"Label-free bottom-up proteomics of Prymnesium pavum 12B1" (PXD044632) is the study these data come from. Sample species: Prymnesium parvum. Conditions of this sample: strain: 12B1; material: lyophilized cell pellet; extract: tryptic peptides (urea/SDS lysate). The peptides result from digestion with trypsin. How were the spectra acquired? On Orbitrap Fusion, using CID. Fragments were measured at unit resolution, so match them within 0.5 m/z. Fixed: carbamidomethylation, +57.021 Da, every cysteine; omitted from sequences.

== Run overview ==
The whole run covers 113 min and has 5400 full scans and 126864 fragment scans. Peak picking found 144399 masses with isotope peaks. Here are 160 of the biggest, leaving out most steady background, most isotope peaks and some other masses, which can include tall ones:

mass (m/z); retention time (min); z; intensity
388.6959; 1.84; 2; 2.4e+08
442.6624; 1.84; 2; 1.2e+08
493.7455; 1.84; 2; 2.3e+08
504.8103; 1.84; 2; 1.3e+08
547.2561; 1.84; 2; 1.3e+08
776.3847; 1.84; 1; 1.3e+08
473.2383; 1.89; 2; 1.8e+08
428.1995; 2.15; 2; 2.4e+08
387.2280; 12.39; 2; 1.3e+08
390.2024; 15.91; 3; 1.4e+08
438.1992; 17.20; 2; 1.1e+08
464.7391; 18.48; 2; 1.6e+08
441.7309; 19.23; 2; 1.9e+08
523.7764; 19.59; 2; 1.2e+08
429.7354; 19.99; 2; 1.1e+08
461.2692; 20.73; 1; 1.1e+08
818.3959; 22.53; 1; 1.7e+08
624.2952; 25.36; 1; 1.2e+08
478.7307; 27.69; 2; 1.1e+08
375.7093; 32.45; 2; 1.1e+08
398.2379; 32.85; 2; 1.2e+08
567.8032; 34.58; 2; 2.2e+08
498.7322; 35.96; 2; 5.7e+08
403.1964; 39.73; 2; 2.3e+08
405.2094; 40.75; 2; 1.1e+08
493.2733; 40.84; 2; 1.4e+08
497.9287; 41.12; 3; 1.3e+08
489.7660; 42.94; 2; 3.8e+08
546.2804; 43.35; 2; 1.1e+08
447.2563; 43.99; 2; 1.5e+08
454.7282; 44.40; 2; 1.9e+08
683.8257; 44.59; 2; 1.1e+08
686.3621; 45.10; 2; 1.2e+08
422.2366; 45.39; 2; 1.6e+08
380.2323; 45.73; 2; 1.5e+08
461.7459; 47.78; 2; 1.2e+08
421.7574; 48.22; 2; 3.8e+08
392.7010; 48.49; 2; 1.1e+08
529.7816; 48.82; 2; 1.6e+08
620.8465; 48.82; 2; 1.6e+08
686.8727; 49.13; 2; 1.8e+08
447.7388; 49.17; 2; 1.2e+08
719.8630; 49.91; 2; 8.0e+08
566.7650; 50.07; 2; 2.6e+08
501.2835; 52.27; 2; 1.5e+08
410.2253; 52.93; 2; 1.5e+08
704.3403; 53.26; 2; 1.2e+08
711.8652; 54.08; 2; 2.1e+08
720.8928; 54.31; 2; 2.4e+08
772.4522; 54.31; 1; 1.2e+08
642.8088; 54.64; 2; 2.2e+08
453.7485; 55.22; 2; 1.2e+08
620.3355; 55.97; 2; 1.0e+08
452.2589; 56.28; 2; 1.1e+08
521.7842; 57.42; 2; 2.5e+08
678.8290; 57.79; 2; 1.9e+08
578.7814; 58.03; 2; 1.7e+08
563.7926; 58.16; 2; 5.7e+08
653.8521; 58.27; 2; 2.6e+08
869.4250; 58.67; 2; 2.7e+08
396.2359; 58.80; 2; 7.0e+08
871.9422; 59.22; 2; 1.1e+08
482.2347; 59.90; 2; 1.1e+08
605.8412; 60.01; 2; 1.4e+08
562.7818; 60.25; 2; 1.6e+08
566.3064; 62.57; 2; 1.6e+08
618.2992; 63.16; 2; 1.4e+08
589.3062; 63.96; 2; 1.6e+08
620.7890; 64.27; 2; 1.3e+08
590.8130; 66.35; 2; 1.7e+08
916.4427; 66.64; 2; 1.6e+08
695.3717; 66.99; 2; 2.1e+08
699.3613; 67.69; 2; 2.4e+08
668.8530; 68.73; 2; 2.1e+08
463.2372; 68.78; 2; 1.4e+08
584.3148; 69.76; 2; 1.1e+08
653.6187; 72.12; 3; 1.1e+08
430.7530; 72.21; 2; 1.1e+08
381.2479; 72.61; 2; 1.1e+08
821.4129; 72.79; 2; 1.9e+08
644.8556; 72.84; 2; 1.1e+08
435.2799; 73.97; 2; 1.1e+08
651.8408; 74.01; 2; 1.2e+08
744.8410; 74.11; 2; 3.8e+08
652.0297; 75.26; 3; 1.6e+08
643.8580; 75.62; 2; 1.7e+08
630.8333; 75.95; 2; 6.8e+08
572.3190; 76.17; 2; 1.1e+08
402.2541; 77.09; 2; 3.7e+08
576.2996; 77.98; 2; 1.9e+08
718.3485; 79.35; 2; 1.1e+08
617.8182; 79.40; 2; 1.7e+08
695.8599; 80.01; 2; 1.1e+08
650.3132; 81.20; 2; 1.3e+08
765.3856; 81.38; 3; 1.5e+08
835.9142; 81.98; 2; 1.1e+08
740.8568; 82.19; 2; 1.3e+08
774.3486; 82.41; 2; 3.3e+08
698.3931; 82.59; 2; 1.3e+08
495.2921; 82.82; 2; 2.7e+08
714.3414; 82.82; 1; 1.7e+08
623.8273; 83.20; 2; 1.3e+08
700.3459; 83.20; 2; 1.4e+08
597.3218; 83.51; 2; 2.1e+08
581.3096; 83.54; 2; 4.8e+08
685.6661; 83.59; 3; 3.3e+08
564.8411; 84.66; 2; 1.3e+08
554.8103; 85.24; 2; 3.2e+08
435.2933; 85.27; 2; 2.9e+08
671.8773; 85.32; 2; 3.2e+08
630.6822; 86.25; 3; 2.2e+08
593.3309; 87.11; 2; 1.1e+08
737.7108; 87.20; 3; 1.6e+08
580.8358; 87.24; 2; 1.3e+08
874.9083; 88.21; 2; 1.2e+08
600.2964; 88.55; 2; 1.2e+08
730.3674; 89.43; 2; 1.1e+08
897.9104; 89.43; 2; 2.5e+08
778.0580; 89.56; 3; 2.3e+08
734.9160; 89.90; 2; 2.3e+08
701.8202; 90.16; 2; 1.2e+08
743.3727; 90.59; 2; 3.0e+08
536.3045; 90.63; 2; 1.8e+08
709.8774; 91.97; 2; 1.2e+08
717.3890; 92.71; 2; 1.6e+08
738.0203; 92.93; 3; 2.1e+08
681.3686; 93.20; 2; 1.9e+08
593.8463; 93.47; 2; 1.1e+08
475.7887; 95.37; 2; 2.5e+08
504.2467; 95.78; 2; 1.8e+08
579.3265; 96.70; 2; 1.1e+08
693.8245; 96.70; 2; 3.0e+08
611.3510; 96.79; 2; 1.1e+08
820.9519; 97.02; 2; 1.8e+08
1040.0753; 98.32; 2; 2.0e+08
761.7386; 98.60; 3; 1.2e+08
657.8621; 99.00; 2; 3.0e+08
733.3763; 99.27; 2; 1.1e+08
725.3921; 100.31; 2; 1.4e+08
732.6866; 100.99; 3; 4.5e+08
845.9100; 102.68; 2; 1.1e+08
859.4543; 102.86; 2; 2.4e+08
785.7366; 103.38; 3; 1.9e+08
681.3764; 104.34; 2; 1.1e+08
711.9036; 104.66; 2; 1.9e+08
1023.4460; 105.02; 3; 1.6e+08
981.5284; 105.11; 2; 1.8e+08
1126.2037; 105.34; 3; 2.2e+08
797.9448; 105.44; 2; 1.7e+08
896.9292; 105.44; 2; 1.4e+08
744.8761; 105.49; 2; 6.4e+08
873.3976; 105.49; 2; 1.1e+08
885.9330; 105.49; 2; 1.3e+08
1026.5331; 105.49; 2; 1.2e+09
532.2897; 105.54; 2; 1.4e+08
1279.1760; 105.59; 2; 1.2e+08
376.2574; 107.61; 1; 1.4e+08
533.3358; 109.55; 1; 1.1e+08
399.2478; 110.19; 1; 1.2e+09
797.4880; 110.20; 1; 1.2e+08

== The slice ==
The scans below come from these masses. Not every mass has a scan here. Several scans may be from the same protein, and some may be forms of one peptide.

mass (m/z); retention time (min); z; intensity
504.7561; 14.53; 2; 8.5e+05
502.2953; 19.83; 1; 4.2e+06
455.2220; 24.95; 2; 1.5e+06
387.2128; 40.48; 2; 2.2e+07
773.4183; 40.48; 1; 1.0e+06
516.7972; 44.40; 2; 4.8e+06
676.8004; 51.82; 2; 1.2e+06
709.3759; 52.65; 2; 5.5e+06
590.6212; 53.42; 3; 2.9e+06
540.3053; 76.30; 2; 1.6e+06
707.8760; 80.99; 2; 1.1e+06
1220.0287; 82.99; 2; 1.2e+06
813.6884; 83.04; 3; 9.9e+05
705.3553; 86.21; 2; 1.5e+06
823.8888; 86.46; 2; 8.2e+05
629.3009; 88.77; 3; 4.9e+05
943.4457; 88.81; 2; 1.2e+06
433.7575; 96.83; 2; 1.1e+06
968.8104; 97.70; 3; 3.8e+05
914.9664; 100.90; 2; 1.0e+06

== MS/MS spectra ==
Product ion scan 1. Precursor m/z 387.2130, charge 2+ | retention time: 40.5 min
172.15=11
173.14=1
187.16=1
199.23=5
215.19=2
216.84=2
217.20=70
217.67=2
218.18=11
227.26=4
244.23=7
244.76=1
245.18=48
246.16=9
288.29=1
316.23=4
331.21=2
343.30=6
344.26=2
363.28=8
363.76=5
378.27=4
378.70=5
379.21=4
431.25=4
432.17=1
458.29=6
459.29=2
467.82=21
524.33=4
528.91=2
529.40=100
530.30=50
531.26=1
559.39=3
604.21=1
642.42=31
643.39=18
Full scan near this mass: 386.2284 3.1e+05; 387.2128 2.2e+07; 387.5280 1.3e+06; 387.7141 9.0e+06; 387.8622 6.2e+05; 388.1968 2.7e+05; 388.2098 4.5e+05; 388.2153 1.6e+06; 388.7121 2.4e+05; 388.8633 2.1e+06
Putative IDs:
1. MLADVPK (secure, 99%)
Fragment assignments:
- a2, 217.20
- y2, 244.23
- b2, 245.18
- b3, 316.23
- y3, 343.30
- p-H2O 2+, 378.27
- b4, 431.25
- b4 isotope, 432.17
- y4, 458.29
- y4 isotope, 459.29
- y5, 529.40
- y6, 642.42

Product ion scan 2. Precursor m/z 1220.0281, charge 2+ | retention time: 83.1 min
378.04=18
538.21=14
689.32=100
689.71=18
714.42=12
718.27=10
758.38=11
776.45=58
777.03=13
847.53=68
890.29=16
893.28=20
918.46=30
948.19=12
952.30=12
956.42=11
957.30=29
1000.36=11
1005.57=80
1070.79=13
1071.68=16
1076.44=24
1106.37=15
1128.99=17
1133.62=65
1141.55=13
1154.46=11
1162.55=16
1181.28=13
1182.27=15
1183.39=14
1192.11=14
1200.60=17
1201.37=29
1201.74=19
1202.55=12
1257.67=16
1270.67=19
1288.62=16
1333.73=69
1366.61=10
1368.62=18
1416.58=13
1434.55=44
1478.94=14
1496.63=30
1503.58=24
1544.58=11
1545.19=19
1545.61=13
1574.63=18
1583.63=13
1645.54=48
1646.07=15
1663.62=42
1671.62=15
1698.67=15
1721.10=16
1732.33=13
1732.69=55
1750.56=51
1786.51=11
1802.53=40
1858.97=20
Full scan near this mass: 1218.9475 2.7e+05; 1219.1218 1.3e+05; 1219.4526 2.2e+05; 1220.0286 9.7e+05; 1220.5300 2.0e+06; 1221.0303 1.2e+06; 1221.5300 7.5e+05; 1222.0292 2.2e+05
Putative IDs:
1. FTTCACDSYLSGASAASPTLCAK (secure, 99%)
Fragment assignments:
- y3, 378.04
- y6, 689.32
- y7-H2O, 758.38
- y7, 776.45
- y8, 847.53
- y9, 918.46
- y10, 1005.57
- y11, 1076.44
- b9, 1106.37
- y12, 1133.62
- b10-H2O, 1201.37
- b11-H2O, 1288.62
- y14, 1333.73
- b13-H2O, 1416.58
- b13, 1434.55
- y15, 1496.63
- b14-H2O, 1503.58
- b15-H2O, 1574.63
- y16, 1583.63
- b16-H2O, 1645.54
- b16, 1663.62
- y17, 1698.67
- b17-H2O, 1732.69
- b17, 1750.56
- y18, 1858.97

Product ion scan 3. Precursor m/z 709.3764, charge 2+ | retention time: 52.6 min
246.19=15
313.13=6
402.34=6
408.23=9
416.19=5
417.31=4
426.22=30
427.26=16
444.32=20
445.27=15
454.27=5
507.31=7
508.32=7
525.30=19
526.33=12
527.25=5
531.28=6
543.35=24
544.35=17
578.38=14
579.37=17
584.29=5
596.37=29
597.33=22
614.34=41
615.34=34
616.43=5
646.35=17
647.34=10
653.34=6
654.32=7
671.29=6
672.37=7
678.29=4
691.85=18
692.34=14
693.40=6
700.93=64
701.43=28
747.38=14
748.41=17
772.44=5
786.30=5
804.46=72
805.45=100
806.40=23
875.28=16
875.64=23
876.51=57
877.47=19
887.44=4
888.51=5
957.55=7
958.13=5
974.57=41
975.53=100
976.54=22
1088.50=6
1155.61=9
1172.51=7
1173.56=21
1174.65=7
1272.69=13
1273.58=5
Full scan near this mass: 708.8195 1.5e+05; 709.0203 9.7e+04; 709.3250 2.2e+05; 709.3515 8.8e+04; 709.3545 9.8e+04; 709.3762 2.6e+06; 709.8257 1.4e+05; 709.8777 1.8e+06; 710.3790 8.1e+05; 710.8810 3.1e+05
Putative IDs:
1. AASTIVAGTDEGVVK (secure, 99%)
Fragment assignments:
- y2, 246.19
- b4-H2O, 313.13
- y4, 402.34
- b5-H2O, 426.22
- b5, 444.32
- b6-H2O, 525.30
- y5, 531.28
- b6, 543.35
- b7-H2O, 596.37
- b7, 614.34
- y6, 646.35
- b8-H2O, 653.34
- b8, 671.29
- y7, 747.38
- b9, 772.44
- y8, 804.46
- y9, 875.64
- b10, 887.44
- y10-NH3, 957.55
- y10, 974.57
- b13, 1172.51

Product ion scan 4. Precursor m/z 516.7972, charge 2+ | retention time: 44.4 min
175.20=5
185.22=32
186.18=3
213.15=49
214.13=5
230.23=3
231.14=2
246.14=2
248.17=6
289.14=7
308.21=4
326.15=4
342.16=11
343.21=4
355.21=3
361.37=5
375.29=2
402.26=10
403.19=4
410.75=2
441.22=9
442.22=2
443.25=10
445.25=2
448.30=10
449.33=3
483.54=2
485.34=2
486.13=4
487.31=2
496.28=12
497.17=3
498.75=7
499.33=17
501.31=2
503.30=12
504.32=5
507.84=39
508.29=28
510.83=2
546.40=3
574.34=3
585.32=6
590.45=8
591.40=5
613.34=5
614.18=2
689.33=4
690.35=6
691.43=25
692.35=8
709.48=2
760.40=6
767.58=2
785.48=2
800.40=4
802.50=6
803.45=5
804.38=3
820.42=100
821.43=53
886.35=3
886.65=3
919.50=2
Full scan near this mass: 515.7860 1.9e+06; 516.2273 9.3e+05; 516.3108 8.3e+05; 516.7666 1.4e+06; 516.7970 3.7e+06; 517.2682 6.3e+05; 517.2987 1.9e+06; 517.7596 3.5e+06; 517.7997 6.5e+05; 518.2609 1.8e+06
Putative IDs:
1. LVETAASLTK (secure, 99%)
Fragment assignments:
- a2, 185.22
- b2, 213.15
- y2-H2O, 230.23
- y2, 248.17
- b3, 342.16
- y3, 361.37
- b4, 443.25
- y4, 448.30
- y4 isotope, 449.33
- b5-H2O, 496.28
- b5-H2O isotope, 497.17
- y5-H2O, 501.31
- p-H2O 2+, 507.84
- b6, 585.32
- y6, 590.45
- y7, 691.43
- y7 isotope, 692.35
- b8, 785.48
- y8-H2O, 802.50
- y8, 820.42
- y8 isotope, 821.43
- y9, 919.50

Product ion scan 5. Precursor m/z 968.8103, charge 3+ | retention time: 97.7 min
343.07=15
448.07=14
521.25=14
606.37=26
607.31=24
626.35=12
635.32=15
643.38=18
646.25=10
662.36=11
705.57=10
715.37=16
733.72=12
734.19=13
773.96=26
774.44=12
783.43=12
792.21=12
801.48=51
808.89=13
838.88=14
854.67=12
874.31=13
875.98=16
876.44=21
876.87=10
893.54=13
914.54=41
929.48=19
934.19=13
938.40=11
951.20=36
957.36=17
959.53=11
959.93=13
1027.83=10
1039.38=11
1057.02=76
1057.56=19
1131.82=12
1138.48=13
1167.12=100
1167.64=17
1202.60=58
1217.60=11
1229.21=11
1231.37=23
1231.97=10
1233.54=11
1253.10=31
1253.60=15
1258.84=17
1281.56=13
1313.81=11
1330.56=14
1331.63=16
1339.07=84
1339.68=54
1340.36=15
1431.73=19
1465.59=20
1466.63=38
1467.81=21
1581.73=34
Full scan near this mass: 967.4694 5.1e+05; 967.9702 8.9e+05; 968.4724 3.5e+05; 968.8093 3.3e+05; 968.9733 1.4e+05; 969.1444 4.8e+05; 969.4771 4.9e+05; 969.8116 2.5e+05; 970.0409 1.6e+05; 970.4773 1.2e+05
Putative IDs:
1. VQDGTAGYTCTGFHPDGLILGTGAAAVVR (secure, 99%)
Fragment assignments:
- b3, 343.07
- y7-NH3, 626.35
- y7, 643.38
- y15 2+, 705.57
- y16 2+, 773.96
- y9-H2O, 783.43
- b8, 792.21
- y9, 801.48
- b16 2+, 854.67
- y18 2+, 875.98
- b9, 893.54
- y10, 914.54
- y11, 1027.83
- y21 2+, 1057.02
- b22 2+, 1131.82
- y22 2+, 1138.48
- y23 2+, 1167.12
- y24 2+, 1202.60
- b25 2+, 1231.37
- y25 2+, 1253.10
- y26 2+, 1281.56
- y27 2+, 1339.07

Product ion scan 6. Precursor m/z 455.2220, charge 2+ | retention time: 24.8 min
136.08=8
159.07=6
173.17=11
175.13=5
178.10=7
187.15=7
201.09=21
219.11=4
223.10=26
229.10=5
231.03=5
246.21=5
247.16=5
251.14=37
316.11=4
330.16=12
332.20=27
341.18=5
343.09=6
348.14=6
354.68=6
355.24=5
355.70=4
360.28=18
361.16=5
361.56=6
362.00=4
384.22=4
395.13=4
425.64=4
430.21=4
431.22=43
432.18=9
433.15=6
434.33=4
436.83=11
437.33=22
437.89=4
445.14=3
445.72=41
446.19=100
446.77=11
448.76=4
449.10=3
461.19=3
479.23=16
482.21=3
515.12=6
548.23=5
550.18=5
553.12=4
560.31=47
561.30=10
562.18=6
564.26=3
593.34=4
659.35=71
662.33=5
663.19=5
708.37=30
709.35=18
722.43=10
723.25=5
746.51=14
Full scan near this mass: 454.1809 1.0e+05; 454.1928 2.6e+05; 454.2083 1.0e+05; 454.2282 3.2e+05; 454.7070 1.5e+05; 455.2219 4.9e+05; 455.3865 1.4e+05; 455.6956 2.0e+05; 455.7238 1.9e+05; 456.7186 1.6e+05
Putative IDs:
1. YSVEANAR (secure, 99%)
Fragment assignments:
- y1, 175.13
- a2, 223.10
- y2-NH3, 229.10
- y2, 246.21
- b2, 251.14
- y6 2+, 330.16
- b3-H2O, 332.20
- y3, 360.28
- y3 isotope, 361.16
- y4, 431.22
- y4 isotope, 432.18
- p-H2O 2+, 446.19
- b4-H2O, 461.19
- b4, 479.23
- b5, 550.18
- y5, 560.31
- y5 isotope, 561.30
- y6, 659.35
- y7, 746.51

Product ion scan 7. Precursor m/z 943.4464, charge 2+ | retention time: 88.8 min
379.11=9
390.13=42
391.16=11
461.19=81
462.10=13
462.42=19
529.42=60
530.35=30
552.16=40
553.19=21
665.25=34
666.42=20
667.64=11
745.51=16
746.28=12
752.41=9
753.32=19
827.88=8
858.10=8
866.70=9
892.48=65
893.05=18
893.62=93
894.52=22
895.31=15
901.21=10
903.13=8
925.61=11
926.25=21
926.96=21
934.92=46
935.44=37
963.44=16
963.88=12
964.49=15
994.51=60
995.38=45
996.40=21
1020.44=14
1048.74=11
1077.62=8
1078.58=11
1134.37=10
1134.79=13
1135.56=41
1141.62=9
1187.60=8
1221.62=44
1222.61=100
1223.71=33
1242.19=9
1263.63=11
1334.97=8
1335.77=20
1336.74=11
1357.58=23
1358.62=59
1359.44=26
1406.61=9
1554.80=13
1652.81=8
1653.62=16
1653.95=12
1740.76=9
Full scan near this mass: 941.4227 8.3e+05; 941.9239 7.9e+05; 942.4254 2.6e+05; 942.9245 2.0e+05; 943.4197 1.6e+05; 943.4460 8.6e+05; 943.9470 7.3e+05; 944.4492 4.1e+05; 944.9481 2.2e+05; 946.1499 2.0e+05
Putative IDs:
1. [+42.0106]-MFCAISGNAPEHPVVSK (secure, 99%)
Fragment assignments:
- y5, 529.42
- b4, 552.16
- b5, 665.25
- y6, 666.42
- b6, 752.41
- y8, 892.48
- p-H2O 2+, 934.92
- p-NH3 2+, 935.44
- y9, 963.44
- b9, 994.51
- b9 isotope, 995.38
- y10, 1077.62
- y12, 1221.62
- b12, 1357.58
- b15, 1652.81

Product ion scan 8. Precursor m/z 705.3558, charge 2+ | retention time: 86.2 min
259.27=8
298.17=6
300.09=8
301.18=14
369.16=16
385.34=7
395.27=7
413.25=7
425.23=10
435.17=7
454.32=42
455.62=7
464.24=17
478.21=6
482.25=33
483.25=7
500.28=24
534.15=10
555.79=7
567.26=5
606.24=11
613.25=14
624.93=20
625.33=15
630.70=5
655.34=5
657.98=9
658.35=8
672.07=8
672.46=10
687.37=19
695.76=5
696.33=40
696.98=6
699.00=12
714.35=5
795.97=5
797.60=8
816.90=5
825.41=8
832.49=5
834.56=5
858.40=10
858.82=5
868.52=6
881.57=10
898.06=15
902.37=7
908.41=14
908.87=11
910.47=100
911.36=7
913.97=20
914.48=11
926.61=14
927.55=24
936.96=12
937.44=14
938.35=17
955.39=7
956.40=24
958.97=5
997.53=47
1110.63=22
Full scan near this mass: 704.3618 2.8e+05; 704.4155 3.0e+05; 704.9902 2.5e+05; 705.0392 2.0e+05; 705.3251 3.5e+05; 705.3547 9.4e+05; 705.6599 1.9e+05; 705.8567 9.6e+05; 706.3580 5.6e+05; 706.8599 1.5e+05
Putative IDs:
1. EGILSPVTGMSYR (secure, 99%)
Fragment assignments:
- b3, 300.09
- a4, 385.34
- b4-H2O, 395.27
- b4, 413.25
- y3, 425.23
- b5-H2O, 482.25
- b5, 500.28
- y10 2+, 555.79
- y5, 613.25
- p-H2O 2+, 696.33
- y6, 714.35
- b8, 797.60
- y8, 910.47
- y8 isotope, 911.36
- y9, 997.53
- y10, 1110.63

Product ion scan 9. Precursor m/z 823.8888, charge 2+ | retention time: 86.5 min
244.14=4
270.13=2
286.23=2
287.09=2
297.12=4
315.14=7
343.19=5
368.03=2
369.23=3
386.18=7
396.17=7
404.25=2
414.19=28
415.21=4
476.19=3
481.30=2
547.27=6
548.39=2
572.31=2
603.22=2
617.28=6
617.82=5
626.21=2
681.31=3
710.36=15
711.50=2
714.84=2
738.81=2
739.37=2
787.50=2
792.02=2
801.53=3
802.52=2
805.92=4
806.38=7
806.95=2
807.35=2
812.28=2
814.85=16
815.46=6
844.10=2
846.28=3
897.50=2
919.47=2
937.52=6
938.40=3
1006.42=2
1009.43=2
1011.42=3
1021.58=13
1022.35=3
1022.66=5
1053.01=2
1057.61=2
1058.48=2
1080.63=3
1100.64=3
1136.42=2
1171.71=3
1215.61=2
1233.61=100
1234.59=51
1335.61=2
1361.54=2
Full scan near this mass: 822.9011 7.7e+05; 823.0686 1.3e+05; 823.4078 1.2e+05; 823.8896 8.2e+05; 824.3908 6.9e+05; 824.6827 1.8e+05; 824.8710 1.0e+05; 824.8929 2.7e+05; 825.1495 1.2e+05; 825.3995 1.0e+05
Putative IDs:
1. VADGAPDPTIYAWDR (secure, 99%)
Fragment assignments:
- b3, 286.23
- a4, 315.14
- b4, 343.19
- a5, 386.18
- b5-H2O, 396.17
- b5, 414.19
- b5 isotope, 415.21
- y3, 476.19
- y4, 547.27
- y4 isotope, 548.39
- y10 2+, 617.28
- b7, 626.21
- y12 2+, 681.31
- y5, 710.36
- y5 isotope, 711.50
- p-H2O 2+, 814.85
- b10-H2O, 919.47
- b10, 937.52
- b10 isotope, 938.40
- y8, 1021.58
- b11, 1100.64
- b12, 1171.71
- y10-H2O, 1215.61
- y10, 1233.61
- y10 isotope, 1234.59

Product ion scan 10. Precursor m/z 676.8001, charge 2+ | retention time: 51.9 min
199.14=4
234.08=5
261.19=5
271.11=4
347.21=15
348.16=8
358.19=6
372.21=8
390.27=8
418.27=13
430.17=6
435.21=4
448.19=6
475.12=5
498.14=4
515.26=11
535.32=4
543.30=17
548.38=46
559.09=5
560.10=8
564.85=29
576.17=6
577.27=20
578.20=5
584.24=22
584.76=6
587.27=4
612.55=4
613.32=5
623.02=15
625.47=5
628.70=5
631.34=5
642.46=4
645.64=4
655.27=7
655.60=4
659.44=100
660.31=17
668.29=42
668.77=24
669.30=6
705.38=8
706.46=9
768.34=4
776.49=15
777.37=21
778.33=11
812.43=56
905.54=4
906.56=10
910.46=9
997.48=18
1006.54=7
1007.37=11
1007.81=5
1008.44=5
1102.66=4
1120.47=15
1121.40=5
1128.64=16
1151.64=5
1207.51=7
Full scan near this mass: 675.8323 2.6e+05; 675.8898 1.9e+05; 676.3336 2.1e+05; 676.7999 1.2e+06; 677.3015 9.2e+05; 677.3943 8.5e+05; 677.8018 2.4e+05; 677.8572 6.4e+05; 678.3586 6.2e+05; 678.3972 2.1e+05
Putative IDs:
1. DACTEAETQLSK (secure, 99%)
Fragment assignments:
- y2, 234.08
- b3 or y3, 347.21
- b4-H2O, 430.17
- b4, 448.19
- b5, 577.27
- b5 isotope, 578.20
- p-H2O 2+, 668.29
- y6, 705.38
- y7, 776.49
- b7, 777.37
- b7 isotope, 778.33
- y8, 905.54

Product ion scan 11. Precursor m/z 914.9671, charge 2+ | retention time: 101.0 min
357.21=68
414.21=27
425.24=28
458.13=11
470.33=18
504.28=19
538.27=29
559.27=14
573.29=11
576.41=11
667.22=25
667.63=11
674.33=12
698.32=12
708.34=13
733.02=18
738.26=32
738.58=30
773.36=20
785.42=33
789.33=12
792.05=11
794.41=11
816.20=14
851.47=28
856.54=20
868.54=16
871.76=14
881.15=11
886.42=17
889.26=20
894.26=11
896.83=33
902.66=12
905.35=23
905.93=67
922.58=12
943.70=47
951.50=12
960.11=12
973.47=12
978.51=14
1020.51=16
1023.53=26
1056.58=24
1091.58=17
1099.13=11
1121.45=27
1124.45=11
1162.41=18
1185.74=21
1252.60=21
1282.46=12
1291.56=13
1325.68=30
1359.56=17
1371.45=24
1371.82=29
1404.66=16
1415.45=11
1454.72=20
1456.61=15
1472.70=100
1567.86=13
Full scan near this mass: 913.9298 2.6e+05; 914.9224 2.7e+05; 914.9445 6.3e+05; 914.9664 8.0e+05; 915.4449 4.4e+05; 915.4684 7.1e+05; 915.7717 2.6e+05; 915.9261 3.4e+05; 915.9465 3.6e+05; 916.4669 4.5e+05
Putative IDs:
1. CPVTGEELSASDLLPLK (secure, 99%)
Fragment assignments:
- b3 or y3, 357.21
- b4, 458.13
- y4, 470.33
- y6, 698.32
- b7, 773.36
- y7, 785.42
- y8, 856.54
- b8-H2O, 868.54
- b8, 886.42
- p-H2O 2+, 905.93
- y9, 943.70
- b9, 973.47
- y10, 1056.58
- y11, 1185.74
- b13, 1359.56
- y13, 1371.82
- b14-H2O or y14-H2O, 1454.72
- y14 or b14, 1472.70

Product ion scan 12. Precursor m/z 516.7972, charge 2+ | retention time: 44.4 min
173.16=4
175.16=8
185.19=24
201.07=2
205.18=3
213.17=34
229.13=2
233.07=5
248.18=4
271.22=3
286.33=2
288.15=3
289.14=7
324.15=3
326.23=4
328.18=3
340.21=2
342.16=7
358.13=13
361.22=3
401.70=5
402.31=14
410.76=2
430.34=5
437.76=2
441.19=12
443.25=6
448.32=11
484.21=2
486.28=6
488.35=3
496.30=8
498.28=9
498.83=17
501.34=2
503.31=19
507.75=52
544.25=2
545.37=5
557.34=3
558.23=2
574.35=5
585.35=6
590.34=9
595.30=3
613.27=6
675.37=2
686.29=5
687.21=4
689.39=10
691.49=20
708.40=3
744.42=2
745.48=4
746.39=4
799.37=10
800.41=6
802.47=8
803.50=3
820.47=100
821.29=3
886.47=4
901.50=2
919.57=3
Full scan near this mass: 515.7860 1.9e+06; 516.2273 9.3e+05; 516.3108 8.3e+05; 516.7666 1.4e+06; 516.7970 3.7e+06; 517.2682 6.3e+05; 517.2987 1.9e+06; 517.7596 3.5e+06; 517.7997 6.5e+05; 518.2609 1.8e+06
The same precursor as scan 4 and at about the same time. The peaks in common include that scan's b6, y2, y3, y4, y6, y7, y8 and y9.
Putative IDs:
1. LVETAASLTK (secure, 99%)
Fragment assignments:
- a2, 185.19
- b2, 213.17
- y2, 248.18
- b3-H2O, 324.15
- b3, 342.16
- y3, 361.22
- y8 2+, 410.76
- y4-H2O, 430.34
- b4, 443.25
- y4, 448.32
- a5, 486.28
- b5-H2O, 496.30
- y5-H2O, 501.34
- p-H2O 2+, 507.75
- a6, 557.34
- b6, 585.35
- y6, 590.34
- y7, 691.49
- y8-H2O, 802.47
- y8, 820.47
- y8 isotope, 821.29
- b9, 886.47
- y9-H2O, 901.50
- y9, 919.57

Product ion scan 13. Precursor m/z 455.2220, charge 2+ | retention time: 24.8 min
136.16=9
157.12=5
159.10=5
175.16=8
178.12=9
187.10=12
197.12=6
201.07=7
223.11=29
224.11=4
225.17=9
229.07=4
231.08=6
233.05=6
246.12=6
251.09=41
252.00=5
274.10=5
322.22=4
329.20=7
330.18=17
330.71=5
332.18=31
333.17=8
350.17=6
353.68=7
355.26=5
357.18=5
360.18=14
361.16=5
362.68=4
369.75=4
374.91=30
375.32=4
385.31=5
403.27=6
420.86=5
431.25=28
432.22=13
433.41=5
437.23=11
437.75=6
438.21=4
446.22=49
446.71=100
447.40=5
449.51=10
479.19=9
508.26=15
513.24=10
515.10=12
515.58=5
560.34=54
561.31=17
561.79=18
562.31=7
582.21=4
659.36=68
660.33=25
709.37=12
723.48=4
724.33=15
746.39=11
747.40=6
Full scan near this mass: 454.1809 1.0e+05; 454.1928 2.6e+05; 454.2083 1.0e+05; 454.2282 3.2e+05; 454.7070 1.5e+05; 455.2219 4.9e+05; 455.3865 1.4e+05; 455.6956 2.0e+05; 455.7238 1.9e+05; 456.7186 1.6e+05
Same precursor as scan 6 and at about the same time. Shared peaks include that scan's y1, y2, y3, y4, y5, y6, y6 2+ and y7.
Putative IDs:
1. YSVEANAR (secure, 99%)
Fragment assignments:
- y1-H2O, 157.12
- y1, 175.16
- a2, 223.11
- b2-H2O, 233.05
- y2, 246.12
- b2, 251.09
- a3, 322.22
- y6 2+, 330.18
- b3-H2O, 332.18
- b3, 350.17
- y3, 360.18
- y4, 431.25
- p-H2O 2+, 446.71
- b4, 479.19
- y5, 560.34
- y5 isotope, 561.31
- y6, 659.36
- y6 isotope, 660.33
- y7, 746.39
- y7 isotope, 747.40

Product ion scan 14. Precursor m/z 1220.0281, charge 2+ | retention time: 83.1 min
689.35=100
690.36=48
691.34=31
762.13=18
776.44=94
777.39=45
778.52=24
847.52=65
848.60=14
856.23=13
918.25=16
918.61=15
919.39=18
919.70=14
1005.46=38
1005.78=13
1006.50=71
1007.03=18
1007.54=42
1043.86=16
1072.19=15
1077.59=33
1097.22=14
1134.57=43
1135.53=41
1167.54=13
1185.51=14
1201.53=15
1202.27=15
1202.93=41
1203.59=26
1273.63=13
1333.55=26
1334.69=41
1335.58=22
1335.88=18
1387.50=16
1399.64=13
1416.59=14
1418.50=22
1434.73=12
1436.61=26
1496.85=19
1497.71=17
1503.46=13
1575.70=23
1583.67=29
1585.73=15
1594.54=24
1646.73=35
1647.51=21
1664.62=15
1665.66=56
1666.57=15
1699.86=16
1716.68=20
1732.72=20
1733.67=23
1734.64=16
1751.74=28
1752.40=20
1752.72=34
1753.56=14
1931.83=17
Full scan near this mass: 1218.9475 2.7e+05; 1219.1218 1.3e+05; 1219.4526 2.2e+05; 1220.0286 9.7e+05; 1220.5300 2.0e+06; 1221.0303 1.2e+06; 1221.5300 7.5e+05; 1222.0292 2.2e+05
Same precursor as scan 2 and at about the same time. The peaks in common include that scan's y6, y7, y8, y9, y10, y14, y15 and y16.
Putative IDs:
1. FTTCACDSYLSGASAASPTLCAK (probable, 90%)
Fragment assignments:
- y6, 689.35
- y6 isotope, 690.36
- y7, 776.44
- y7 isotope, 777.39
- y8, 847.52
- y8 isotope, 848.60
- b7, 856.23
- y9, 918.25
- y10, 1005.46
- b10-H2O, 1201.53
- y13-NH3, 1203.59
- y14, 1333.55
- b13-H2O, 1416.59
- b13, 1434.73
- y15, 1496.85
- y15 isotope, 1497.71
- b14-H2O, 1503.46
- y16, 1583.67
- b17-H2O, 1732.72
- b17-H2O isotope, 1733.67

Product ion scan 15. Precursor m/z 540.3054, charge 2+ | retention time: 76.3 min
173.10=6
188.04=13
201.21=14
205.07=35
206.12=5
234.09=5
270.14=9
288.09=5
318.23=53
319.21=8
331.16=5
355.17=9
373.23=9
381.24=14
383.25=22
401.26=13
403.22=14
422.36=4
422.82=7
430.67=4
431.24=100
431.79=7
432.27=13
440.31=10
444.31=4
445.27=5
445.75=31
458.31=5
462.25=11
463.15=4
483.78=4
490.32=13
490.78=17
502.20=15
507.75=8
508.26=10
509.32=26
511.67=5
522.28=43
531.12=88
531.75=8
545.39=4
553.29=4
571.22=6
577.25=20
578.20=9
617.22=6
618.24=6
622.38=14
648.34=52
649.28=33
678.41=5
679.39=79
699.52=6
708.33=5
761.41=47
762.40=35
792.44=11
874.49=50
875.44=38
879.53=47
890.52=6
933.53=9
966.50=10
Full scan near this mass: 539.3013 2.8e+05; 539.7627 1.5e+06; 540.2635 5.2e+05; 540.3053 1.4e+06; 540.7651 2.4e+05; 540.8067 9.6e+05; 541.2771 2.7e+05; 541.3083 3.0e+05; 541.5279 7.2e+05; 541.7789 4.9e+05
Putative IDs:
1. LSSLGIQFSK (secure, 99%)
Fragment assignments:
- a2, 173.10
- b2, 201.21
- y2, 234.09
- b3-H2O, 270.14
- b3, 288.09
- y6-H2O 2+, 331.16
- a4, 373.23
- y3, 381.24
- b4-H2O, 383.25
- b4, 401.26
- b5-H2O or y8 2+, 440.31
- b5, 458.31
- y9 2+, 483.78
- y4, 509.32
- p-H2O 2+, 531.12
- b6-H2O, 553.29
- b6, 571.22
- y5, 622.38
- y6, 679.39
- b7, 699.52
- y7, 792.44
- y8, 879.53
- b9, 933.53
- y9, 966.50

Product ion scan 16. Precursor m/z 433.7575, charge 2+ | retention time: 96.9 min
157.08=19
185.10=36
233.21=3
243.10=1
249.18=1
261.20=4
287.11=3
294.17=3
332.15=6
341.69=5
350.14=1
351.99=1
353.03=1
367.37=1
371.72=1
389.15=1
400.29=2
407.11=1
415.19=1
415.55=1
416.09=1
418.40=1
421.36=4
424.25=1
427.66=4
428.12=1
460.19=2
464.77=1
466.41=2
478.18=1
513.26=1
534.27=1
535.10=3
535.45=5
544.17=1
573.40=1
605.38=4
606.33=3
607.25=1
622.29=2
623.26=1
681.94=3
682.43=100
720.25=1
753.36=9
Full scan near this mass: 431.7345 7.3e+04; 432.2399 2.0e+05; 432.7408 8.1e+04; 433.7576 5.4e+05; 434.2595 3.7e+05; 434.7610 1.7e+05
Putative IDs:
1. LAFGALFK (secure, 99%)
Fragment assignments:
- a2, 157.08
- b2, 185.10
- y2, 294.17
- b3, 332.15
- y6 2+, 341.69
- y6, 682.43
- y7, 753.36

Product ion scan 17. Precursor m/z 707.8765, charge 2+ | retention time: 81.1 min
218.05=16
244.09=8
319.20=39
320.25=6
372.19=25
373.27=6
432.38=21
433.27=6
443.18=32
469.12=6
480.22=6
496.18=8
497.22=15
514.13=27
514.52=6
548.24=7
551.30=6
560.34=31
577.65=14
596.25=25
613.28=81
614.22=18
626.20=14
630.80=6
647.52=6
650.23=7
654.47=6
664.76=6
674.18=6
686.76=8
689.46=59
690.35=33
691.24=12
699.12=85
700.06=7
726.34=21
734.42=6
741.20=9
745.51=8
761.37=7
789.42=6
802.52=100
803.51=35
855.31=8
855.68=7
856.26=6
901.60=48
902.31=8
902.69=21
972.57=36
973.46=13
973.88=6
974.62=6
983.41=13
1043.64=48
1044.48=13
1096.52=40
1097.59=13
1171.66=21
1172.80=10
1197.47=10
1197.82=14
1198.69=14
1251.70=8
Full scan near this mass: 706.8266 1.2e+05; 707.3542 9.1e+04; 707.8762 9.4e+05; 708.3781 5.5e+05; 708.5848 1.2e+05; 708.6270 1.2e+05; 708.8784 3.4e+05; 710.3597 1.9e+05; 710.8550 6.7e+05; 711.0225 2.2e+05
Putative IDs:
1. NEQAAVLEQLTAK (secure, 99%)
Fragment assignments:
- y2, 218.05
- b2, 244.09
- y3, 319.20
- b3, 372.19
- b3 isotope, 373.27
- y4, 432.38
- y4 isotope, 433.27
- b4, 443.18
- b5-H2O, 496.18
- b5-NH3, 497.22
- b5, 514.13
- y5, 560.34
- b6-NH3, 596.25
- b6, 613.28
- b6 isotope, 614.22
- y6, 689.46
- y6 isotope, 690.35
- p-H2O 2+, 699.12
- b7, 726.34
- y7, 802.52
- y7 isotope, 803.51
- b8, 855.31
- y8, 901.60
- y9, 972.57
- y9 isotope, 973.46
- b9, 983.41
- y10, 1043.64
- y10 isotope, 1044.48
- b10, 1096.52
- b10 isotope, 1097.59
- y11, 1171.66
- y11 isotope, 1172.80
- b11, 1197.47
- b12-NH3, 1251.70

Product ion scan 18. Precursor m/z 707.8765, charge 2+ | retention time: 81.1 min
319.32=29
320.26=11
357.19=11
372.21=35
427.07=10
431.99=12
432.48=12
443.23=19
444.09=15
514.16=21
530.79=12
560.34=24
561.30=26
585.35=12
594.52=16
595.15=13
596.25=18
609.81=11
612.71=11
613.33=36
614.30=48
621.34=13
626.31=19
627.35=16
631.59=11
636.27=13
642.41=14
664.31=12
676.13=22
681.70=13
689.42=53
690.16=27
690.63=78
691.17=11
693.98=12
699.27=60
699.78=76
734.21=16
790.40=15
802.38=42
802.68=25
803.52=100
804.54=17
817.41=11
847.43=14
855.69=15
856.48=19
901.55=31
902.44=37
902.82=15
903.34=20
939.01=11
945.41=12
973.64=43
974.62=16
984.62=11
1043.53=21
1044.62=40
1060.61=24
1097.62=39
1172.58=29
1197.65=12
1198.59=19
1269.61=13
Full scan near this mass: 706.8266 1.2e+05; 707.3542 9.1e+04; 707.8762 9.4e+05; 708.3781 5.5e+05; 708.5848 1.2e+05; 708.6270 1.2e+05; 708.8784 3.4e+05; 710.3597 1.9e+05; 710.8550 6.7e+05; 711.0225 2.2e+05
Same precursor as scan 17 and at about the same time. The peaks in common include scan 17's b11, y3, y4, y5, y6, y7, y8 and y10.
Putative IDs:
1. NEQAAVLEQLTAK (secure, 99%)
Fragment assignments:
- y3, 319.32
- b3, 372.21
- y4, 432.48
- b4, 443.23
- b5, 514.16
- y5, 560.34
- b6-NH3, 596.25
- b6, 613.33
- y6, 689.42
- p-H2O 2+, 699.27
- p-NH3 2+, 699.78
- y7, 802.38
- y8, 901.55
- y10, 1043.53
- b11, 1197.65

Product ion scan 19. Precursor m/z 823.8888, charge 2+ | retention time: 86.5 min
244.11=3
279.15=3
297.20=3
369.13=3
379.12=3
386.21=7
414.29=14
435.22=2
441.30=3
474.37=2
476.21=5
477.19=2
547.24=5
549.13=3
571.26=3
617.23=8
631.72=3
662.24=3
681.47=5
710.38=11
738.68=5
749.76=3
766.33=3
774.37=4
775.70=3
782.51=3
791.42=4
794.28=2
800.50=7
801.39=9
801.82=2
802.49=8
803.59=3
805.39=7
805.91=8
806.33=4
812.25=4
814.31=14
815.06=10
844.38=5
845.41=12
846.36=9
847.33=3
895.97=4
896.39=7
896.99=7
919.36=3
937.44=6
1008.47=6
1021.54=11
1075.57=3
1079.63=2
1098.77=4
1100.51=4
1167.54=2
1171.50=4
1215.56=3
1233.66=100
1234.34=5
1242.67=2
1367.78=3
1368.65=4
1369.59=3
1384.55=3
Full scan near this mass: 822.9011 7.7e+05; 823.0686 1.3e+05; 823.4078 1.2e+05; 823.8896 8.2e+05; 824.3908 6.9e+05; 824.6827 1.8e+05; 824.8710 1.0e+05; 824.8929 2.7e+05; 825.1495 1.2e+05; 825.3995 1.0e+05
The same precursor as scan 9 and at about the same time. Shared peaks include scan 9's b11, b12, y3, y4, y5, y8, y10 and y12 2+.
Putative IDs:
1. VADGAPDPTIYAWDR (secure, 99%)
Fragment assignments:
- a5, 386.21
- b5, 414.29
- y3, 476.21
- y4, 547.24
- y12 2+, 681.47
- y5, 710.38
- y14 2+, 774.37
- y6-H2O, 805.39
- b10, 937.44
- y8, 1021.54
- b11, 1100.51
- b12, 1171.50
- y10-H2O, 1215.56
- y10, 1233.66

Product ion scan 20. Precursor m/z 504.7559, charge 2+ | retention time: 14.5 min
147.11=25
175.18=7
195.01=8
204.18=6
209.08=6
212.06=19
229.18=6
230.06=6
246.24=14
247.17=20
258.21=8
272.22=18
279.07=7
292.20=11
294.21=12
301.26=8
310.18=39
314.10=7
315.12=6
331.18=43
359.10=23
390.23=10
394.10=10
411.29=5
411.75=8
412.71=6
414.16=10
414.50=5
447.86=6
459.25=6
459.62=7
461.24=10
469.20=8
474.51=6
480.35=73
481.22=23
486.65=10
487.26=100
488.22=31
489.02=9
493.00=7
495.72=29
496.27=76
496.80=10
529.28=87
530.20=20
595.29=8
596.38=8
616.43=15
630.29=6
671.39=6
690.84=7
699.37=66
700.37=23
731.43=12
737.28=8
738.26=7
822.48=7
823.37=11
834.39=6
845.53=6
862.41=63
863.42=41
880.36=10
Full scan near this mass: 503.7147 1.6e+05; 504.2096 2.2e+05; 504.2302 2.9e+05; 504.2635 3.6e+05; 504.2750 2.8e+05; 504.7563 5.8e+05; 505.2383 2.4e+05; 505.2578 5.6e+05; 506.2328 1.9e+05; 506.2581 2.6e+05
Putative IDs:
1. RQEDGLYK (probable, 90%)
Fragment assignments:
- y1, 147.11
- y2-H2O, 292.20
- y2, 310.18
- b3, 414.16
- y4, 480.35
- y4 isotope, 481.22
- p-H2O 2+, 495.72
- b4, 529.28
- b4 isotope, 530.20
- y5, 595.29
- a6, 671.39
- b6, 699.37
- b6 isotope, 700.37
- b7-NH3, 845.53
- b7, 862.41
- b7 isotope, 863.42

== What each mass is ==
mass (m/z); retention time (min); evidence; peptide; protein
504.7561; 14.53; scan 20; RQEDGLYK; Peptidase M3A/M3B catalytic domain-containing protein (A0AB34JGU1)
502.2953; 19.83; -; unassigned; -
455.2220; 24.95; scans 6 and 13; YSVEANAR; Peptidase M3A/M3B catalytic domain-containing protein (A0AB34JGU1)
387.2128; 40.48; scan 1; MLADVPK; 40S ribosomal protein S25 (A0AB34IMA9)
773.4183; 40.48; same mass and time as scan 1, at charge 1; MLADVPK; 40S ribosomal protein S25 (A0AB34IMA9)
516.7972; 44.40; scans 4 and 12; LVETAASLTK; Pre-mRNA-processing factor 19 (A0AB34K155)
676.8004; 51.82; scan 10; DACTEAETQLSK; Peptidase M3A/M3B catalytic domain-containing protein (A0AB34JGU1)
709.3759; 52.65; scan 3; AASTIVAGTDEGVVK; Pre-mRNA-processing factor 19 (A0AB34K155)
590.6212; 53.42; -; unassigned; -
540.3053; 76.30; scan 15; LSSLGIQFSK; Peptidase M3A/M3B catalytic domain-containing protein (A0AB34JGU1)
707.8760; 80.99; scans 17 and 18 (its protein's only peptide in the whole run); NEQAAVLEQLTAK; Uncharacterized protein (A0AB34K1U7) (rests on one peptide)
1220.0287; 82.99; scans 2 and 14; FTTCACDSYLSGASAASPTLCAK; Uncharacterized protein (A0AB34JEP4)
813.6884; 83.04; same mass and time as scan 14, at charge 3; FTTCACDSYLSGASAASPTLCAK; Uncharacterized protein (A0AB34JEP4)
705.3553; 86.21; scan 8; EGILSPVTGMSYR; Peptidase M3A/M3B catalytic domain-containing protein (A0AB34JGU1)
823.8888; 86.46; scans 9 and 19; VADGAPDPTIYAWDR; Peptidase M3A/M3B catalytic domain-containing protein (A0AB34JGU1)
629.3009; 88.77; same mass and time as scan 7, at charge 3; [+42.0106]-MFCAISGNAPEHPVVSK; Pre-mRNA-processing factor 19 (A0AB34K155)
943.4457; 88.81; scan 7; [+42.0106]-MFCAISGNAPEHPVVSK; Pre-mRNA-processing factor 19 (A0AB34K155)
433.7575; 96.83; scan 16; LAFGALFK; Peptidase M3A/M3B catalytic domain-containing protein (A0AB34JGU1)
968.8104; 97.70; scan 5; VQDGTAGYTCTGFHPDGLILGTGAAAVVR; Pre-mRNA-processing factor 19 (A0AB34K155)
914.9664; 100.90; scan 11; CPVTGEELSASDLLPLK; Pre-mRNA-processing factor 19 (A0AB34K155)

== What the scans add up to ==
- Scans 3, 4, 5, 7, 11 and 12: 5 peptides of Pre-mRNA-processing factor 19 (AB1Y20_015651, A0AB34K155). These scans cover residues 1-17, 37-53, 168-177, 328-356 and 465-479 of its 485 residues.
- Scans 6, 8, 9, 10, 13, 15, 16, 19 and 20: 7 peptides of Peptidase M3A/M3B catalytic domain-containing protein (AB1Y20_023478, A0AB34JGU1). These scans cover residues 15-22, 132-151, 207-216, 244-251, 353-367 and 662-674 of its 711 residues.